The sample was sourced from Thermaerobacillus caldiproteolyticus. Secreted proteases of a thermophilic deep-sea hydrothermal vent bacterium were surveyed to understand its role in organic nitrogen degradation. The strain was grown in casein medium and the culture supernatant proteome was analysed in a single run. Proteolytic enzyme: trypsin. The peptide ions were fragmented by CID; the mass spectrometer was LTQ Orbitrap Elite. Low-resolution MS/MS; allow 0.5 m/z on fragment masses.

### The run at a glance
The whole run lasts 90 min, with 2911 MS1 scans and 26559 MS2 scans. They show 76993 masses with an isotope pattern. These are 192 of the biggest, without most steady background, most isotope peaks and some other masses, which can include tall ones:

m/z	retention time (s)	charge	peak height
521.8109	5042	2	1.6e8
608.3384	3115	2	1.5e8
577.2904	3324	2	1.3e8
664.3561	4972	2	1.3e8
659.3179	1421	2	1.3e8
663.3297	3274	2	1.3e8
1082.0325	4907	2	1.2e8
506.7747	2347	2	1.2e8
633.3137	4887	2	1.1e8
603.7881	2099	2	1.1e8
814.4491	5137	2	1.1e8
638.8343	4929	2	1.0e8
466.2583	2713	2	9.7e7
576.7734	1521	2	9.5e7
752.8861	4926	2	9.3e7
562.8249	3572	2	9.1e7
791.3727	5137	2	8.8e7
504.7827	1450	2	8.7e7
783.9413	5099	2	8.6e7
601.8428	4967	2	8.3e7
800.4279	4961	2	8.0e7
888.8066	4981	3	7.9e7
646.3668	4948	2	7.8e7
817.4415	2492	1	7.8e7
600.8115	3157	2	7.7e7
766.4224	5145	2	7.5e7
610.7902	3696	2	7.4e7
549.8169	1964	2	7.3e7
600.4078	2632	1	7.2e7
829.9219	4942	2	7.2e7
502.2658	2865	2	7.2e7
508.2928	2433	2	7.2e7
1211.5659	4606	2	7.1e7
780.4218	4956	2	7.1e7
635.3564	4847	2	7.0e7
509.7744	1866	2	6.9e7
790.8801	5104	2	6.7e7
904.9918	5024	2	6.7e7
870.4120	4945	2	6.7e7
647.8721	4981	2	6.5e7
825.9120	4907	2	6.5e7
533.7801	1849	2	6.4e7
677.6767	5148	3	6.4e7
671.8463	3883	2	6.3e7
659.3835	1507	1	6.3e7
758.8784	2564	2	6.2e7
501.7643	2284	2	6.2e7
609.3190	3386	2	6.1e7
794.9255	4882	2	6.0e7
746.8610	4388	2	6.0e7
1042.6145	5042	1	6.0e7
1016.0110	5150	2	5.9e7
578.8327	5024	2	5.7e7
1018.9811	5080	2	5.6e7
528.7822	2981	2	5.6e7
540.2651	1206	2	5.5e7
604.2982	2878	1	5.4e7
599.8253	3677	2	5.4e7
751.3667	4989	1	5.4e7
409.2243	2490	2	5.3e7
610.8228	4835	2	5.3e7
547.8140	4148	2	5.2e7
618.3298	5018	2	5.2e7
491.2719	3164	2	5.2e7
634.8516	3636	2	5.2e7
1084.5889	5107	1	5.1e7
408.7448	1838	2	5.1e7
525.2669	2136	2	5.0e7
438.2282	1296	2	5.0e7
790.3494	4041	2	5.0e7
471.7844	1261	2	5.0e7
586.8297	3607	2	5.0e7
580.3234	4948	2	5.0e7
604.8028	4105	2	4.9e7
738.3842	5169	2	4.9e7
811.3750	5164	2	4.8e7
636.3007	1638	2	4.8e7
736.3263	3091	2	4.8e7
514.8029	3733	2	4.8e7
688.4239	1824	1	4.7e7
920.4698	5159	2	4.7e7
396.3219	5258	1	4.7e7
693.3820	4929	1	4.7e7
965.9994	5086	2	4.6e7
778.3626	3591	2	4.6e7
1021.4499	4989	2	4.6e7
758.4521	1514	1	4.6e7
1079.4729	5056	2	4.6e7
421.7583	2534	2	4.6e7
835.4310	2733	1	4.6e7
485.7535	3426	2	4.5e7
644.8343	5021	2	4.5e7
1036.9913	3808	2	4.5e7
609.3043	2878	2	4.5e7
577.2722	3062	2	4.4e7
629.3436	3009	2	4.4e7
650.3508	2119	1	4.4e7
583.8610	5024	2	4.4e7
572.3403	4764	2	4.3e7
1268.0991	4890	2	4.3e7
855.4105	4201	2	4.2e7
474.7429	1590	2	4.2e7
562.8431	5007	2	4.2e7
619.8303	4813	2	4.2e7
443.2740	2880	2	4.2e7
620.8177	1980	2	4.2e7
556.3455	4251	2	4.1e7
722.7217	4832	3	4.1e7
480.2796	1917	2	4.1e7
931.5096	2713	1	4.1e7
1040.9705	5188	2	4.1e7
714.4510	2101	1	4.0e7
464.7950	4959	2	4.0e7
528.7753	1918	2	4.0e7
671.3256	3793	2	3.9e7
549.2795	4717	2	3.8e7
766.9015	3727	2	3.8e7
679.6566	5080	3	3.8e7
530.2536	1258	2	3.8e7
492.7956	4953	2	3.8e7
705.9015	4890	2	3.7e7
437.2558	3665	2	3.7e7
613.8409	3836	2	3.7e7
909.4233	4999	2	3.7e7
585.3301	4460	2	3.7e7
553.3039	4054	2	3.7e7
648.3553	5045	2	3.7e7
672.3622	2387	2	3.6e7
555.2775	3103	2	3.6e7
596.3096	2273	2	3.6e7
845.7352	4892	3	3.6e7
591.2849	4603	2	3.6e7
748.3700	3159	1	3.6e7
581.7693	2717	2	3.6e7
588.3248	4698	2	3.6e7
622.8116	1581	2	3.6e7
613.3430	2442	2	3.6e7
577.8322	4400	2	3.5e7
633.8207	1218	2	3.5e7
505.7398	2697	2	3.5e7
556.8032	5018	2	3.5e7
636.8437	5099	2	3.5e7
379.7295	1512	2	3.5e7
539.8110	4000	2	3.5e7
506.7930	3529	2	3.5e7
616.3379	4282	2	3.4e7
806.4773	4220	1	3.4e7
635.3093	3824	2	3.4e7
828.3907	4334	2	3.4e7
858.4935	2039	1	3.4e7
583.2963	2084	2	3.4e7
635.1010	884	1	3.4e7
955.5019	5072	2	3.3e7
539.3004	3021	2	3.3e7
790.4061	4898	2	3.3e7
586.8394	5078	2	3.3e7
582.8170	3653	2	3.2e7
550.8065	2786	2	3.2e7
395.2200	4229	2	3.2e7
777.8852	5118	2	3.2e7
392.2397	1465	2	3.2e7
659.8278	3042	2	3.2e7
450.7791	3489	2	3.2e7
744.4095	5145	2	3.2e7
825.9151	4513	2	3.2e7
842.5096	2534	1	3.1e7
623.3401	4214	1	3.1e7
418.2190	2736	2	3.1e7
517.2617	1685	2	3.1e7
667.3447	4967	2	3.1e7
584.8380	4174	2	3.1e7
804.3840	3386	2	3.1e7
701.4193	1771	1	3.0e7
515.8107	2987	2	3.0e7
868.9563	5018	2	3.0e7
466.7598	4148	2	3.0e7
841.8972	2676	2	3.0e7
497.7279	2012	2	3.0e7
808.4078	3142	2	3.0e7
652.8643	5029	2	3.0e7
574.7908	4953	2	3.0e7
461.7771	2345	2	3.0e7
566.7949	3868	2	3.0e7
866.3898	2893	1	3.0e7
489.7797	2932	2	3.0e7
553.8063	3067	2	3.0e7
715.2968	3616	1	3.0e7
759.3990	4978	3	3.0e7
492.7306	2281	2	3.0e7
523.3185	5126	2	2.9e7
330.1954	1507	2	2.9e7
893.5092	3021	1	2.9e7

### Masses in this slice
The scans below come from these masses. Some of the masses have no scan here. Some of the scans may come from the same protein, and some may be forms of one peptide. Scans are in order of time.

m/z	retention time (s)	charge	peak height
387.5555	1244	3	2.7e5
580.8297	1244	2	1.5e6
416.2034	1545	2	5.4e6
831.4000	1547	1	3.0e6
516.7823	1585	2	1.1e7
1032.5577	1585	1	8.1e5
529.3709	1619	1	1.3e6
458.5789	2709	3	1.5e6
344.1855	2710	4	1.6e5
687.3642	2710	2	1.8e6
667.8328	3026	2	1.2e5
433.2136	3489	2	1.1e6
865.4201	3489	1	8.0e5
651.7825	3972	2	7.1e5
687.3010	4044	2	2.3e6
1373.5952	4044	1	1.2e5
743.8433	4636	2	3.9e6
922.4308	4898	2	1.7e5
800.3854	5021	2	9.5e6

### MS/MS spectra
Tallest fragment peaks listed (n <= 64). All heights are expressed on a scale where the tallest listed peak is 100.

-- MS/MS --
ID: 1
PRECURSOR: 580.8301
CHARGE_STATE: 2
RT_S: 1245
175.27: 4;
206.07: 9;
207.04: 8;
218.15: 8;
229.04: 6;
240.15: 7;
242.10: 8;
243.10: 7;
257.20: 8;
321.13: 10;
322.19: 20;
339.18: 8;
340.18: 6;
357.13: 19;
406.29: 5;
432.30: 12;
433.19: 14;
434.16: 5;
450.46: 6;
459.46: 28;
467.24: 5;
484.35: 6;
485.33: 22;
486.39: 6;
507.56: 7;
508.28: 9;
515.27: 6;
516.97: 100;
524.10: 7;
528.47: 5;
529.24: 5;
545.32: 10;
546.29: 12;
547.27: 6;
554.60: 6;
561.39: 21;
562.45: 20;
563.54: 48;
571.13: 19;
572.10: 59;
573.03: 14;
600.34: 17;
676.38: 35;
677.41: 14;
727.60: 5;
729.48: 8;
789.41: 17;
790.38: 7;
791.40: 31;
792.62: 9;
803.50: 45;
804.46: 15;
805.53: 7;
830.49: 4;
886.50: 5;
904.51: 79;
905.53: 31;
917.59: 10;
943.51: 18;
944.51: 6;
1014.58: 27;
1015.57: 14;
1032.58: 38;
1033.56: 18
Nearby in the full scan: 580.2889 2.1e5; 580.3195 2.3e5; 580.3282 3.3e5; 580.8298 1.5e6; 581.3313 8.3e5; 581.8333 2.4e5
Matched peaks: 218.15 is y2 +AK, 432.30 is y4 +TI, 561.39 is y5 +E, 676.38 is y6 +D, 791.40 is y7 +D, 904.51 is y8 +L, 1032.58 is y9 +K, 516.97 is y9^2, 257.20 is b2 +KK, 485.33 is b4 +LD, 600.34 is b5 +D, 729.48 is b6 +E, 830.49 is b7 +T, 943.51 is b8 +I, 1014.58 is b9 +A, 886.50 is y8-H2O, 240.15 is b2-NH3, 467.24 is b4-H2O, 572.10 is precursor-H2O^2, 486.39 is b4+i, 677.41 is y6+i, 905.53 is y8+i, 944.51 is b8+i, 1033.56 is y9+i
Candidate: KKLDDETIAK
ID confidence: 0.99

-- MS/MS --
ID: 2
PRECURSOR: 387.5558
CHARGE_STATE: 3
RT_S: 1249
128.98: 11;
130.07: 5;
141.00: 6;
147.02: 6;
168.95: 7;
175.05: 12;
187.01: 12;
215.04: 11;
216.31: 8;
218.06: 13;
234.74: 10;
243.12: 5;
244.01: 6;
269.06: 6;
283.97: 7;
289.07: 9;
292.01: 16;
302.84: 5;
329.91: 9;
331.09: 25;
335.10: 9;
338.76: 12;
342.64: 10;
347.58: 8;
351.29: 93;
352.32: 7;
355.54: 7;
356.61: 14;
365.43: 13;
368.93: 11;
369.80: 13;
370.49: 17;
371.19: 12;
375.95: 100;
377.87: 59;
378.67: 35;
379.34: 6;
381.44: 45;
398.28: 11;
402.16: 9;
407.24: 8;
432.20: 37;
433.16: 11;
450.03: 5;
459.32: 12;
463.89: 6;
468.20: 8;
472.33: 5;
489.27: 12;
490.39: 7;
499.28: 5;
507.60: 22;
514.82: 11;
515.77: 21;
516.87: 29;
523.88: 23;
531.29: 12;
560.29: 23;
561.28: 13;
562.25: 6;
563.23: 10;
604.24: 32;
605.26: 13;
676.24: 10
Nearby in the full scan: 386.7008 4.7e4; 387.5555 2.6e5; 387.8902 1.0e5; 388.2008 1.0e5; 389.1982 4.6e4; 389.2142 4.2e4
Same neutral mass as scan 1, at another charge and at about the same time. Shared peaks include that scan's y2, y4, y6 and y9^2.
Matched peaks: 147.02 is y1 +K, 218.06 is y2 +A, 331.09 is y3 +I, 432.20 is y4 +T, 676.24 is y6 +DE, 516.87 is y9^2 +KLD, 243.12 is b4^2, 472.33 is b8^2, 468.20 is b4-NH3, 128.98 is y1-H2O or b2^2, 381.44 is precursor-H2O^3, 433.16 is y4+i
Candidate: KKLDDETIAK
ID confidence: 0.99

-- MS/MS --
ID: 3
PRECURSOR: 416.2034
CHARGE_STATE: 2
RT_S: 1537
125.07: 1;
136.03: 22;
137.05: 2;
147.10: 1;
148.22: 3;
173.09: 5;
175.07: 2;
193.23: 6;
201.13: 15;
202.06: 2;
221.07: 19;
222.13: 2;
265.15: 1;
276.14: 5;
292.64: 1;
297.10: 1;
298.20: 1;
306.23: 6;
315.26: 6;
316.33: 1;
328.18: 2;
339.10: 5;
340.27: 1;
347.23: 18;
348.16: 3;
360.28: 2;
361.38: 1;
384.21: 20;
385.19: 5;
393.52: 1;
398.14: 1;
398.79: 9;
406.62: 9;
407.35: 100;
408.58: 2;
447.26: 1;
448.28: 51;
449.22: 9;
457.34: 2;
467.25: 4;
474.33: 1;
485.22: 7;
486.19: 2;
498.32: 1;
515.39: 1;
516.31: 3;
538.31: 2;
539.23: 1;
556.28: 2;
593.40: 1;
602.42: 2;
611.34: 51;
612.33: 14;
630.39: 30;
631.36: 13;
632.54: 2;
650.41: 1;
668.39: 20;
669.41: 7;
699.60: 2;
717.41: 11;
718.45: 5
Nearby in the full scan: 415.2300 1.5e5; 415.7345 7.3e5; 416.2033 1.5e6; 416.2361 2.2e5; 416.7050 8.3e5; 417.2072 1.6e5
Matched peaks: 276.14 is y2 +TR, 347.23 is y3 +A, 448.28 is y4 +T, 611.34 is y5 +Y, 306.23 is y5^2, 668.39 is y6 +G, 221.07 is b2 +YG, 384.21 is b3 +Y, 485.22 is b4 +T, 556.28 is b5 +A, 467.25 is b4-H2O, 193.23 is a2, 407.35 is precursor-H2O^2, 385.19 is b3+i, 449.22 is y4+i, 486.19 is b4+i, 612.33 is y5+i, 669.41 is y6+i
Candidate: YGYTATR
ID confidence: 0.99

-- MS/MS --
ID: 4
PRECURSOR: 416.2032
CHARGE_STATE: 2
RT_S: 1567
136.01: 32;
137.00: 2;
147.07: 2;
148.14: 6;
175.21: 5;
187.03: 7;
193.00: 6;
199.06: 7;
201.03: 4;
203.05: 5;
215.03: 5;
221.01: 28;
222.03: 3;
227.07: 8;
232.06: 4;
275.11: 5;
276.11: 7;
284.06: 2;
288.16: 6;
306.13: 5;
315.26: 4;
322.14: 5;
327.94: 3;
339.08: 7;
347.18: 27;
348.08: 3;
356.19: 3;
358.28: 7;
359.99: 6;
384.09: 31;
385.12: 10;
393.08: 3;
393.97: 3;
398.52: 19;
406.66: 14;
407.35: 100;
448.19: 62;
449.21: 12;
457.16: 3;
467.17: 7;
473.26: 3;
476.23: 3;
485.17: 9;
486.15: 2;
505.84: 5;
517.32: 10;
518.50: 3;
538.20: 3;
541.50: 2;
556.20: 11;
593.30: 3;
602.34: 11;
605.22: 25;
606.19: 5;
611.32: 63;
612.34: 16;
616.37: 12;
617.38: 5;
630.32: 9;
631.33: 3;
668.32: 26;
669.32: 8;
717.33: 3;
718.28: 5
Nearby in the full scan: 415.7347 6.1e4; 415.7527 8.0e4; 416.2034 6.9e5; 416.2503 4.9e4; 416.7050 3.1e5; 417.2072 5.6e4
Same precursor as scan 3. Recurring here: scan 3's b3, b4, b5, y2, y3, y4, y5 and y6.
Matched peaks: 175.21 is y1 +R, 276.11 is y2 +T, 347.18 is y3 +A, 448.19 is y4 +T, 611.32 is y5 +Y, 668.32 is y6 +G, 221.01 is b2 +YG, 384.09 is b3 +Y, 485.17 is b4 +T, 556.20 is b5 +A, 593.30 is y5-H2O, 203.05 is b2-H2O, 467.17 is b4-H2O, 538.20 is b5-H2O, 193.00 is a2, 356.19 is a3, 457.16 is a4, 407.35 is precursor-H2O^2, 385.12 is b3+i, 449.21 is y4+i, 486.15 is b4+i, 612.34 is y5+i, 669.32 is y6+i
Candidate: YGYTATR
ID confidence: 0.99

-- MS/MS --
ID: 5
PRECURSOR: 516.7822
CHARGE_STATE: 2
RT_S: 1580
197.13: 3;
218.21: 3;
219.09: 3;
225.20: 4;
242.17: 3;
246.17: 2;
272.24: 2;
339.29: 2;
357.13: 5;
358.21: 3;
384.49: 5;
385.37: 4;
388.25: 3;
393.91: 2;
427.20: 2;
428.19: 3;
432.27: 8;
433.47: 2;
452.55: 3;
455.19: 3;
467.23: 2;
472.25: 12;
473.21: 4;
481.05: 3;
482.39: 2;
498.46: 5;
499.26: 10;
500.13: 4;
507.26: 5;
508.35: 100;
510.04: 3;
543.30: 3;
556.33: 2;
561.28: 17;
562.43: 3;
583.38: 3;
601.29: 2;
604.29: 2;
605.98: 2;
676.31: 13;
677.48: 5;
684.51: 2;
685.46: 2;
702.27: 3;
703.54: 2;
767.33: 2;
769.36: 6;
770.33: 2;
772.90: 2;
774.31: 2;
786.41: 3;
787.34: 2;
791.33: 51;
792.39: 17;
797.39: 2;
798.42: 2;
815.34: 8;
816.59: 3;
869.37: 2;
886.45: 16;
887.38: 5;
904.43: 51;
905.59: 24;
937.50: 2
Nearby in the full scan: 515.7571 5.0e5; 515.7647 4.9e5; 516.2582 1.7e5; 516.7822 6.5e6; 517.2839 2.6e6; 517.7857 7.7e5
Relative to scan 2, this peptide measures about 128.10 Da lighter. Shared peaks include scan 2's y2, y4 and y6.
Matched peaks: 218.21 is y2 +AK, 432.27 is y4 +TI, 561.28 is y5 +E, 676.31 is y6 +D, 791.33 is y7 +D, 904.43 is y8 +L, 242.17 is b2 +KL, 357.13 is b3 +D, 472.25 is b4 +D, 601.29 is b5 +E, 702.27 is b6 +T, 815.34 is b7 +I, 886.45 is b8 +A, 543.30 is y5-H2O, 774.31 is y7-NH3, 225.20 is b2-NH3, 455.19 is b4-NH3, 797.39 is b7-H2O, 473.21 is b4+i, 562.43 is y5+i, 677.48 is y6+i, 792.39 is y7+i, 905.59 is y8+i
Candidate: KLDDETIAK
ID confidence: 0.99

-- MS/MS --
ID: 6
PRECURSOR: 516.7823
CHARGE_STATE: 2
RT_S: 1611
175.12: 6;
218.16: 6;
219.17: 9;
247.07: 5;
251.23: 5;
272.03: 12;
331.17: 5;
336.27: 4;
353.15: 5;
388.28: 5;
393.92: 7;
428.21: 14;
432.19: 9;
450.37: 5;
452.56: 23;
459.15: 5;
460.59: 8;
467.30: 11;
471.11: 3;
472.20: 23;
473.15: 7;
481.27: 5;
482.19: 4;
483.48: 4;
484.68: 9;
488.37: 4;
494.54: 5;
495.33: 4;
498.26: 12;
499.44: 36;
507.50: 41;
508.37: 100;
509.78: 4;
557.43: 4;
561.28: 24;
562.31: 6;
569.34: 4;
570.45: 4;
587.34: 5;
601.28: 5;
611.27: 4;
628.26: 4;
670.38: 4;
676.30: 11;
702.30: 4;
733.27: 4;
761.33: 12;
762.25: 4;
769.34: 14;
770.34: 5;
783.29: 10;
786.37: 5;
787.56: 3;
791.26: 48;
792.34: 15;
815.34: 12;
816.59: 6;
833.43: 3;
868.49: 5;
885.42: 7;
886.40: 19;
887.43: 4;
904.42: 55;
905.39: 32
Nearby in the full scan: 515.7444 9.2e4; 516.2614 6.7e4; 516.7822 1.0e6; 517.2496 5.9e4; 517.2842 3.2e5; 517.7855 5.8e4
The same precursor as scan 5. Shared peaks include scan 5's b7, b8, y2, y4, y5, y6, y7 and y8.
Matched peaks: 218.16 is y2 +AK, 331.17 is y3 +I, 432.19 is y4 +T, 561.28 is y5 +E, 676.30 is y6 +D, 791.26 is y7 +D, 904.42 is y8 +L, 452.56 is y8^2, 472.20 is b4, 601.28 is b5 +E, 702.30 is b6 +T, 815.34 is b7 +I, 886.40 is b8 +A, 868.49 is b8-H2O, 507.50 is precursor-H2O^2, 473.15 is b4+i, 562.31 is y5+i, 792.34 is y7+i, 905.39 is y8+i
Candidate: KLDDETIAK
ID confidence: 0.99

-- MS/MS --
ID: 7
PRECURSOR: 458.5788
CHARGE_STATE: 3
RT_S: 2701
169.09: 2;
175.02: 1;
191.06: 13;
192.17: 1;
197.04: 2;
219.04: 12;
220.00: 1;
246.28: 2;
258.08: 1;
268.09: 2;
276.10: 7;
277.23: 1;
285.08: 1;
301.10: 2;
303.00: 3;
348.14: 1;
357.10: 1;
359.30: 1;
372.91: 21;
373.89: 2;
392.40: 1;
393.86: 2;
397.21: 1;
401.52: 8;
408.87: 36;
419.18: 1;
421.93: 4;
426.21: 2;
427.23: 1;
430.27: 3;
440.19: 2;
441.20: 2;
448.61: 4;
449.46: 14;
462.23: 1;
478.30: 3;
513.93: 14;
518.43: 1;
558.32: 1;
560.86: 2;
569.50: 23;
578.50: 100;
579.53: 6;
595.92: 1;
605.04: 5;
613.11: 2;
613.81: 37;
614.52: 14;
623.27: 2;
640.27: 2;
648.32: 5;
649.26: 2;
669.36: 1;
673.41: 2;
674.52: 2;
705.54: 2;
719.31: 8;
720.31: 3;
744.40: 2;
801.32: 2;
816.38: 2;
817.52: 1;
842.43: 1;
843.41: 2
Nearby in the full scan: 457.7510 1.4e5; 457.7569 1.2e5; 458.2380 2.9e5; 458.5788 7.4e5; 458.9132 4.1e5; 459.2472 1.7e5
Matched peaks: 705.54 is y6, 421.93 is y7^2 +H, 478.30 is y8^2 +I, 513.93 is y9^2 +A, 578.50 is y10^2 +E, 613.81 is y11^2 +A, 219.04 is b2 +FA, 430.27 is y4-H2O, 569.50 is y10-H2O^2, 605.04 is y11-H2O^2, 191.06 is a2
Candidate: FAEAIHEKFPGK
ID confidence: 0.99

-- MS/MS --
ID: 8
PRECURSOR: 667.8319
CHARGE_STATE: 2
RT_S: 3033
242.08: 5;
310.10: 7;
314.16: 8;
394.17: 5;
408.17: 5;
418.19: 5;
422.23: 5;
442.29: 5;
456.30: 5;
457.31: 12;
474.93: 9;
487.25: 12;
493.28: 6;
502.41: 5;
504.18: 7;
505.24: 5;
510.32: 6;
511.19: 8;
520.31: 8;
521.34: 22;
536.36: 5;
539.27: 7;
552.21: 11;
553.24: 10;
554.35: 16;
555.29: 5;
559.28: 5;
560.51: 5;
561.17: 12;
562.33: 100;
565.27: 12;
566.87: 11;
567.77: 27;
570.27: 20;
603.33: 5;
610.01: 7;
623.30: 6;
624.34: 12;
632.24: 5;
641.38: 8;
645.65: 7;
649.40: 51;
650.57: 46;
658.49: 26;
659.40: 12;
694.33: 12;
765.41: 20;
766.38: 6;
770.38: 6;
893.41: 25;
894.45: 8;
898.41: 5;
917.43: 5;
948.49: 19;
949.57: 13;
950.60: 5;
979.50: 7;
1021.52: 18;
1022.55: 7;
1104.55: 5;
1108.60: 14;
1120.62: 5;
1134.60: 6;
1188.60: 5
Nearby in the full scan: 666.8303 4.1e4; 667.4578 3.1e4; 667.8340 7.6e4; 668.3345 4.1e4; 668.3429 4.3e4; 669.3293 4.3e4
Matched peaks: 418.19 is y4, 565.27 is y5 +F, 694.33 is y6 +E, 765.41 is y7 +A, 893.41 is y8 +Q, 1021.52 is y9 +Q, 1134.60 is y10 +L, 567.77 is y10^2, 314.16 is b3 +AEL, 442.29 is b4 +Q, 570.27 is b5 +Q, 641.38 is b6 +A, 770.38 is b7 +E, 917.43 is b8 +F, 1188.60 is b11 +AAE, 552.21 is b5-H2O, 623.30 is b6-H2O, 624.34 is b6-NH3, 766.38 is y7+i, 894.45 is y8+i, 1022.55 is y9+i
Candidate: AELQQAEFAAEK
ID confidence: 0.99

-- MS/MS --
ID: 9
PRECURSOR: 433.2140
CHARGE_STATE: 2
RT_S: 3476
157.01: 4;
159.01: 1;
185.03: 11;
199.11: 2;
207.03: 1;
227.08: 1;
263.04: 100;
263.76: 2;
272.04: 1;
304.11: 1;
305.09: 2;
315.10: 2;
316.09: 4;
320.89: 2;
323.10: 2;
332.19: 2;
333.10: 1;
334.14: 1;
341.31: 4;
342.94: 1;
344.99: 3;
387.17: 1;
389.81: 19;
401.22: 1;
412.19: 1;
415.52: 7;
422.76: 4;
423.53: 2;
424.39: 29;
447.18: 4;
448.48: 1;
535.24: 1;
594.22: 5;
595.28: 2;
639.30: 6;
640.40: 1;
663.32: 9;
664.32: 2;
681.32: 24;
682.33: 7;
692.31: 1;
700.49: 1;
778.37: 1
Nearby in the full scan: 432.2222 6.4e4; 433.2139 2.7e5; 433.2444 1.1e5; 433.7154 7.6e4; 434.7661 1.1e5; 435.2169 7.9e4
Matched peaks: 447.18 is y3 +NWK, 594.22 is y4 +F, 681.32 is y5 +S, 341.31 is y5^2, 389.81 is y6^2 +P, 185.03 is b2 +SP, 315.10 is y2-H2O, 316.09 is y2-NH3, 663.32 is y5-H2O, 157.01 is a2, 424.39 is precursor-H2O^2, 595.28 is y4+i, 682.33 is y5+i
Candidate: SPSFNWK
ID confidence: 0.99

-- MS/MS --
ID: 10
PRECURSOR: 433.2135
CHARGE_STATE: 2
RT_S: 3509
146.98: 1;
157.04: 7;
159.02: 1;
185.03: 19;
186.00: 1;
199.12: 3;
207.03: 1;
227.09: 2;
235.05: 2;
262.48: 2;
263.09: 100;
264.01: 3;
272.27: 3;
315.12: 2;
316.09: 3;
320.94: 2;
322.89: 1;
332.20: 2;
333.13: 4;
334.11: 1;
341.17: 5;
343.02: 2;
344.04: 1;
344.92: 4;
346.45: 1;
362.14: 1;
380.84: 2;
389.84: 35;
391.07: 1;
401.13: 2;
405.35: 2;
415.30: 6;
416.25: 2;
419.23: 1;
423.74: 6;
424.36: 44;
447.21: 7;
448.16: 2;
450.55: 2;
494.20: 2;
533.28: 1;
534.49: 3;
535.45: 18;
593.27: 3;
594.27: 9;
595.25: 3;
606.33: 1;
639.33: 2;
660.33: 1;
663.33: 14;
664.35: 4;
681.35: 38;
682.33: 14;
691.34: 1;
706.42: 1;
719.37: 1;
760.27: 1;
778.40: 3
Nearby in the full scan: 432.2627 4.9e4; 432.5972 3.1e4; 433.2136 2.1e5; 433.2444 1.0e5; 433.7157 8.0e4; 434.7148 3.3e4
The same precursor as scan 9. Recurring here: scan 9's b2, y3, y4, y5, y5^2 and y6^2.
Matched peaks: 333.13 is y2 +WK, 447.21 is y3 +N, 594.27 is y4 +F, 681.35 is y5 +S, 341.17 is y5^2, 778.40 is y6 +P, 389.84 is y6^2, 185.03 is b2 +SP, 316.09 is y2-NH3, 663.33 is y5-H2O, 157.04 is a2, 424.36 is precursor-H2O^2, 448.16 is y3+i, 595.25 is y4+i, 682.33 is y5+i
Candidate: SPSFNWK
ID confidence: 0.99

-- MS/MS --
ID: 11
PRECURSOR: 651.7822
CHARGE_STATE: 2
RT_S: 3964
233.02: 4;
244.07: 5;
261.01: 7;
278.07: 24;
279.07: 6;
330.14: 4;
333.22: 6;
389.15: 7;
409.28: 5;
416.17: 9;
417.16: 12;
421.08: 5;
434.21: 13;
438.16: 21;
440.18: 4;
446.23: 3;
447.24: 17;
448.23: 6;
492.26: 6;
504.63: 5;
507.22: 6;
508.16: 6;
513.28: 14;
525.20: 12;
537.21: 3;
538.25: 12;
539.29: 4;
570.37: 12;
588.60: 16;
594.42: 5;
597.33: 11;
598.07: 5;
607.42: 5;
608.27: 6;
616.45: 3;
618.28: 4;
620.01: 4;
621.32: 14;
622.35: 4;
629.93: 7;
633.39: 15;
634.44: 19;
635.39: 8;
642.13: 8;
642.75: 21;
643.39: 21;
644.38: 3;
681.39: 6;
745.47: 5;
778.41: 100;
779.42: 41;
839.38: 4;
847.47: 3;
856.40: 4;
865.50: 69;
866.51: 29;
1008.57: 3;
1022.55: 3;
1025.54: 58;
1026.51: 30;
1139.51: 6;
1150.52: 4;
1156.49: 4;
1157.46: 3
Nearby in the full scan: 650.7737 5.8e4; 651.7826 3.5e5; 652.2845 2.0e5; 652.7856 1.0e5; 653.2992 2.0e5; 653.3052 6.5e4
Against scan 9, the neutral mass is about 437.14 Da heavier. The peaks in common include that scan's y3, y4 and y5.
Matched peaks: 333.22 is y2 +WK, 447.24 is y3 +N, 594.42 is y4 +F, 681.39 is y5 +S, 778.41 is y6 +P, 865.50 is y7 +S, 1025.54 is y8 +C[+57.0215], 513.28 is y8^2, 570.37 is y9^2 +N, 278.07 is b2 +YN, 438.16 is b3 +C[+57.0215], 525.20 is b4 +S, 856.40 is b7 +PSF, 1156.49 is b9 +NW, 847.47 is y7-H2O, 261.01 is b2-NH3, 421.08 is b3-NH3, 507.22 is b4-H2O, 508.16 is b4-NH3, 839.38 is b7-NH3, 642.75 is precursor-H2O^2, 448.23 is y3+i, 779.42 is y6+i, 866.51 is y7+i, 1026.51 is y8+i, 1157.46 is b9+i
Candidate: YNC[+57.0215]SPSFNWK
ID confidence: 0.99

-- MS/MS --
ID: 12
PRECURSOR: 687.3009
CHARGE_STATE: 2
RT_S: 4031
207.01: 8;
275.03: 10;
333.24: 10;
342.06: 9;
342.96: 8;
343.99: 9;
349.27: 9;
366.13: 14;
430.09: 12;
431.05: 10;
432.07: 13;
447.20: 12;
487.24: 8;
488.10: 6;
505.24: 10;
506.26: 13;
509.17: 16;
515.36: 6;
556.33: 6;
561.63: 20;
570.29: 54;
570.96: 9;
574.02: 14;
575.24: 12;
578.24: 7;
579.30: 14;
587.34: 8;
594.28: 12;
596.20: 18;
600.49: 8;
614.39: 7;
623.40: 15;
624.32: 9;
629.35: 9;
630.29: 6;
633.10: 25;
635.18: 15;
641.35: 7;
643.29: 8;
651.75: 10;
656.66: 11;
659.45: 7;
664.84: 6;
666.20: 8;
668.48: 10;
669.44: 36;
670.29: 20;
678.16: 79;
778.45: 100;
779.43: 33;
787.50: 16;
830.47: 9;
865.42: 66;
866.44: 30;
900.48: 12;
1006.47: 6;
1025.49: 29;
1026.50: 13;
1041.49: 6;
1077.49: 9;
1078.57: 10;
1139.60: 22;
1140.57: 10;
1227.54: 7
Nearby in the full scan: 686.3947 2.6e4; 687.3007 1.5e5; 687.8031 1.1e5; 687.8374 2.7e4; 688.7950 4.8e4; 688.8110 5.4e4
Relative to scan 11, the neutral mass is about 71.04 Da heavier. Shared peaks include that scan's y2, y3, y4, y6, y7, y8 and y9^2. Shifted by that mass: scan 11's b2 to 349.27 (b3 here), b3 to 509.17 (b4 here), b4 to 596.20 (b5 here), b9 to 1227.54 (b10 here).
Matched peaks: 333.24 is y2 +WK, 447.20 is y3 +N, 594.28 is y4 +F, 778.45 is y6 +PS, 865.42 is y7 +S, 1025.49 is y8 +C[+57.0215], 1139.60 is y9 +N, 570.29 is y9^2, 651.75 is y10^2 +Y, 349.27 is b3 +AYN, 509.17 is b4 +C[+57.0215], 596.20 is b5 +S, 1041.49 is b9, 1227.54 is b10 +W, 578.24 is b5-H2O, 207.01 is a2, 678.16 is precursor-H2O^2, 779.43 is y6+i, 866.44 is y7+i, 1026.50 is y8+i, 1140.57 is y9+i
Candidate: AYNC[+57.0215]SPSFNWK
ID confidence: 0.99

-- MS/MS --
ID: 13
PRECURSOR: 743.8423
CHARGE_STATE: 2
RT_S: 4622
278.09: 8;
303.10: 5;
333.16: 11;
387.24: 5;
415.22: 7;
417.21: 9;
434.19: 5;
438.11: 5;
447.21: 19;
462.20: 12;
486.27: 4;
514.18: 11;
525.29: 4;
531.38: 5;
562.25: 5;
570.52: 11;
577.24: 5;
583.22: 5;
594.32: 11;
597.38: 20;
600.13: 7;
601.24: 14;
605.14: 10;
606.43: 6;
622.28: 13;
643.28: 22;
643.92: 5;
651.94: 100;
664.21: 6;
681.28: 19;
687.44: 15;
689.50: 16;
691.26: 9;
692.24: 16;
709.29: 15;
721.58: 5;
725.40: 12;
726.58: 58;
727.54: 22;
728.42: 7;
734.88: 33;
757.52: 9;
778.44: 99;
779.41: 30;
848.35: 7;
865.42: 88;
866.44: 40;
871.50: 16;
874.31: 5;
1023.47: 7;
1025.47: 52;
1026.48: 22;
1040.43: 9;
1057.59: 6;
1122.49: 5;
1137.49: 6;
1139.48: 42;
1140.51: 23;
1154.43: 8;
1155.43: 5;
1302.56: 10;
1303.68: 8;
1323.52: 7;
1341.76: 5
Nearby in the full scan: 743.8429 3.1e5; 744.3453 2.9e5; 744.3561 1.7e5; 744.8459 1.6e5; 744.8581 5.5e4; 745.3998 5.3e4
Compared with scan 12, the neutral mass is about 113.08 Da heavier. Shared peaks include scan 12's y3, y4, y6, y7, y8, y9, y9^2 and y10^2. Shifted by that mass: that scan's b3 to 462.20 (b4 here), b4 to 622.28 (b5 here), b5 to 709.29 (b6 here), b9 to 1154.43 (b10 here).
Matched peaks: 333.16 is y2 +WK, 447.21 is y3 +N, 594.32 is y4 +F, 681.28 is y5 +S, 778.44 is y6 +P, 865.42 is y7 +S, 1025.47 is y8 +C[+57.0215], 1139.48 is y9 +N, 570.52 is y9^2, 1302.56 is y10 +Y, 651.94 is y10^2, 687.44 is y11^2 +A, 462.20 is b4, 622.28 is b5 +C[+57.0215], 709.29 is b6 +S, 1040.43 is b9 +PSF, 1154.43 is b10 +N, 577.24 is y4-NH3, 664.21 is y5-NH3, 848.35 is y7-NH3, 1122.49 is y9-NH3, 605.14 is b5-NH3, 691.26 is b6-H2O, 692.24 is b6-NH3, 1023.47 is b9-NH3, 1137.49 is b10-NH3, 1323.52 is b11-NH3, 434.19 is a4, 734.88 is precursor-H2O^2, 779.41 is y6+i, 866.44 is y7+i, 1026.48 is y8+i, 1140.51 is y9+i, 1155.43 is b10+i, 1303.68 is y10+i
Candidate: LAYNC[+57.0215]SPSFNWK
ID confidence: 0.99

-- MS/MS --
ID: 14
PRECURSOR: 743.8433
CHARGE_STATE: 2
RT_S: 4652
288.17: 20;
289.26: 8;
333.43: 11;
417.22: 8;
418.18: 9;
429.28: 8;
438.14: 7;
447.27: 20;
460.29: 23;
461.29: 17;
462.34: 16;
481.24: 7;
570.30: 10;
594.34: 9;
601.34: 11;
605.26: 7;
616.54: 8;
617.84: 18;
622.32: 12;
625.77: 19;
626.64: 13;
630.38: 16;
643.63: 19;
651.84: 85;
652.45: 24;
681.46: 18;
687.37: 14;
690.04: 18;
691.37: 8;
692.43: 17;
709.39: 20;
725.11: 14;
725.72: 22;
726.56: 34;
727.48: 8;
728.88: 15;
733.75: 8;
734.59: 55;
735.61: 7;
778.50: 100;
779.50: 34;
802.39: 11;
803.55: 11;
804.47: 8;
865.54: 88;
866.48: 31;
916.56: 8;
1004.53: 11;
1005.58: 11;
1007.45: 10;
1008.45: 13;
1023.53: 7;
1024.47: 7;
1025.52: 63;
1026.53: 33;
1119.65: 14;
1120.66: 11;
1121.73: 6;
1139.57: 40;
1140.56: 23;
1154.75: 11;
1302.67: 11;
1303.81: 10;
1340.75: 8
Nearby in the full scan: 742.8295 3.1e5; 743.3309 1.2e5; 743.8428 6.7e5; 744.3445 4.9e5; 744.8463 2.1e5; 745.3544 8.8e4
Same precursor as scan 13. Recurring here: that scan's y6, y7, y8, y9, y9^2, y10, y10^2 and y11^2.
Matched peaks: 333.43 is y2 +WK, 447.27 is y3 +N, 594.34 is y4 +F, 681.46 is y5 +S, 778.50 is y6 +P, 865.54 is y7 +S, 1025.52 is y8 +C[+57.0215], 1139.57 is y9 +N, 570.30 is y9^2, 1302.67 is y10 +Y, 651.84 is y10^2, 687.37 is y11^2 +A, 462.34 is b4, 622.32 is b5 +C[+57.0215], 709.39 is b6 +S, 1340.75 is b11, 429.28 is y3-H2O, 605.26 is b5-NH3, 691.37 is b6-H2O, 692.43 is b6-NH3, 1023.53 is b9-NH3, 734.59 is precursor-H2O^2, 779.50 is y6+i, 866.48 is y7+i, 1026.53 is y8+i, 1140.56 is y9+i, 1303.81 is y10+i
Candidate: LAYNC[+57.0215]SPSFNWK
ID confidence: 0.99

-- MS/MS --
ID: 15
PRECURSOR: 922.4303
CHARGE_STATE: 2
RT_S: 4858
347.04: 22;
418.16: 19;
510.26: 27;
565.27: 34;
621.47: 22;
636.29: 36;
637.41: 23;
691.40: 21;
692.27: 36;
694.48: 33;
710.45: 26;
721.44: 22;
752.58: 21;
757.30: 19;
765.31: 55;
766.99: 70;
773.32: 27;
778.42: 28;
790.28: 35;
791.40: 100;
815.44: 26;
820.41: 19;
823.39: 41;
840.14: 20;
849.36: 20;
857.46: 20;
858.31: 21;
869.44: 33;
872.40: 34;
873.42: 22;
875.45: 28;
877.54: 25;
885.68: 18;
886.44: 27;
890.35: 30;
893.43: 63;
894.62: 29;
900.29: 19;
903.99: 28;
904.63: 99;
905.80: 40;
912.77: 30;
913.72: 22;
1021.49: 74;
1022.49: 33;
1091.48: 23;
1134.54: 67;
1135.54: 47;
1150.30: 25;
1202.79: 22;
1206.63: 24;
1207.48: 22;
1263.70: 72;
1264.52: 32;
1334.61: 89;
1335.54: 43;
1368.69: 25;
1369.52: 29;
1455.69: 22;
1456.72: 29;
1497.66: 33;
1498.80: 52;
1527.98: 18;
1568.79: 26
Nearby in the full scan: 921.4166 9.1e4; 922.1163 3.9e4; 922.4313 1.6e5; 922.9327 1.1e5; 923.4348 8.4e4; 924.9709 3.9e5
Compared with scan 8, this peptide measures about 509.20 Da heavier. Shared peaks include that scan's y4, y5, y6, y7, y8, y9 and y10. Shifted by that mass: that scan's b3 to 823.39 (b8 here).
Matched peaks: 418.16 is y4, 565.27 is y5 +F, 694.48 is y6 +E, 765.31 is y7 +A, 893.43 is y8 +Q, 1021.49 is y9 +Q, 1134.54 is y10 +L, 1263.70 is y11 +E, 1334.61 is y12 +A, 1497.66 is y13 +Y, 1568.79 is y14 +A, 820.41 is y15^2 +A, 510.26 is b5, 823.39 is b8 +AEL, 875.45 is y8-H2O, 692.27 is b7-H2O, 347.04 is b4 or y3, 894.62 is y8+i, 1022.49 is y9+i, 1135.54 is y10+i, 1264.52 is y11+i, 1335.54 is y12+i
Candidate: GM[+15.9949]AAYAELQQAEFAAEK
ID confidence: 0.99

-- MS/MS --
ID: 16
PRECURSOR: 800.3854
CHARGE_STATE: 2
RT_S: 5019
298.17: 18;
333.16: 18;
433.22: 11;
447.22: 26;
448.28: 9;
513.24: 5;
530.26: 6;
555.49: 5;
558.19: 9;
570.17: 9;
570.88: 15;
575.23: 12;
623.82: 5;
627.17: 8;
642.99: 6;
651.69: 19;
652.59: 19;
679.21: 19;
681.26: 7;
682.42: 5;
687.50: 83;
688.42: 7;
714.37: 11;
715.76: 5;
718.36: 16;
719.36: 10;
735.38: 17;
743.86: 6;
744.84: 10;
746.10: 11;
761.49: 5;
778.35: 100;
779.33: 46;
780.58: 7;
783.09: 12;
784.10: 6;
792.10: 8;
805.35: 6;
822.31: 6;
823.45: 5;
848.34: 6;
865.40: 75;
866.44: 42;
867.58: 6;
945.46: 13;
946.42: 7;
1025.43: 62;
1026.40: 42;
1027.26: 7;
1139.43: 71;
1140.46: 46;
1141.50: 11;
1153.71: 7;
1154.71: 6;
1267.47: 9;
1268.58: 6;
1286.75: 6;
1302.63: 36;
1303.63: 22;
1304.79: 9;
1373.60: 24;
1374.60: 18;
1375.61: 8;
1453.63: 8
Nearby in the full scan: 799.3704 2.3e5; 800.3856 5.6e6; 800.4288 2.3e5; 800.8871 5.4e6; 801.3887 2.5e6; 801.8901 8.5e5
Compared with scan 14, the neutral mass is about 113.08 Da heavier. Shared peaks include scan 14's y6, y7, y8, y9, y9^2, y10, y10^2 and y11^2. Shifted by that mass: that scan's b4 to 575.23 (b5 here), b5 to 735.38 (b6 here), b6 to 822.31 (b7 here), b11 to 1453.63 (b12 here).
Matched peaks: 333.16 is y2 +WK, 447.22 is y3 +N, 681.26 is y5 +SF, 778.35 is y6 +P, 865.40 is y7 +S, 1025.43 is y8 +C[+57.0215], 513.24 is y8^2, 1139.43 is y9 +N, 570.17 is y9^2, 1302.63 is y10 +Y, 651.69 is y10^2, 1373.60 is y11 +A, 687.50 is y11^2, 743.86 is y12^2 +L, 298.17 is b3 +LLA, 575.23 is b5 +YN, 735.38 is b6 +C[+57.0215], 822.31 is b7 +S, 1153.71 is b10 +PSF, 1267.47 is b11 +N, 1453.63 is b12 +W, 848.34 is y7-NH3, 558.19 is b5-NH3, 718.36 is b6-NH3, 805.35 is b7-NH3, 433.22 is a4 or y7^2, 448.28 is y3+i, 719.36 is b6-NH3+i, 779.33 is y6+i, 866.44 is y7+i, 1026.40 is y8+i, 1140.46 is y9+i, 1154.71 is b10+i, 1268.58 is b11+i, 1303.63 is y10+i, 1374.60 is y11+i
Candidate: LLAYNC[+57.0215]SPSFNWK
ID confidence: 0.99

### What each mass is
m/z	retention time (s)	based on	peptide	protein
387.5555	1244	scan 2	KKLDDETIAK	Isocitrate lyase (A0A7W0BYS1)
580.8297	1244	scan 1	KKLDDETIAK	Isocitrate lyase (A0A7W0BYS1)
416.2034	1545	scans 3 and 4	YGYTATR	Isocitrate lyase (A0A7W0BYS1)
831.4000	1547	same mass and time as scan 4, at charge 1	YGYTATR	Isocitrate lyase (A0A7W0BYS1)
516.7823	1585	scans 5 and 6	KLDDETIAK	Isocitrate lyase (A0A7W0BYS1)
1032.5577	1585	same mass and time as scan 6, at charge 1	KLDDETIAK	Isocitrate lyase (A0A7W0BYS1)
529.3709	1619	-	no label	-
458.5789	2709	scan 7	FAEAIHEKFPGK	Isocitrate lyase (A0A7W0BYS1)
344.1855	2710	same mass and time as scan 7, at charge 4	FAEAIHEKFPGK	Isocitrate lyase (A0A7W0BYS1)
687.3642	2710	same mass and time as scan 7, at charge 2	FAEAIHEKFPGK	Isocitrate lyase (A0A7W0BYS1)
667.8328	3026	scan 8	AELQQAEFAAEK	Isocitrate lyase (A0A7W0BYS1)
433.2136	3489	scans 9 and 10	SPSFNWK	Isocitrate lyase (A0A7W0BYS1)
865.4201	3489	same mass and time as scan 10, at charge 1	SPSFNWK	Isocitrate lyase (A0A7W0BYS1)
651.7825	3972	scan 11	YNC[+57.0215]SPSFNWK	Isocitrate lyase (A0A7W0BYS1)
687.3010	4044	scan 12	AYNC[+57.0215]SPSFNWK	Isocitrate lyase (A0A7W0BYS1)
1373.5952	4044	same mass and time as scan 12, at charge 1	AYNC[+57.0215]SPSFNWK	Isocitrate lyase (A0A7W0BYS1)
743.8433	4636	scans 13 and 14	LAYNC[+57.0215]SPSFNWK	Isocitrate lyase (A0A7W0BYS1)
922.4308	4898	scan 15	GM[+15.9949]AAYAELQQAEFAAEK	Isocitrate lyase (A0A7W0BYS1)
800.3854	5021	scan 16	LLAYNC[+57.0215]SPSFNWK	Isocitrate lyase (A0A7W0BYS1)

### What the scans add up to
- Scans 1, 2, 3, 4, 5, 6, 7, 8, 9, 10, 11, 12, 13, 14, 15 and 16: 11 peptides of Isocitrate lyase (HNR31_001611, A0A7W0BYS1, Thermaerobacillus caldiproteolyticus). These scans cover residues 293-327 and 365-388 of its 427 residues.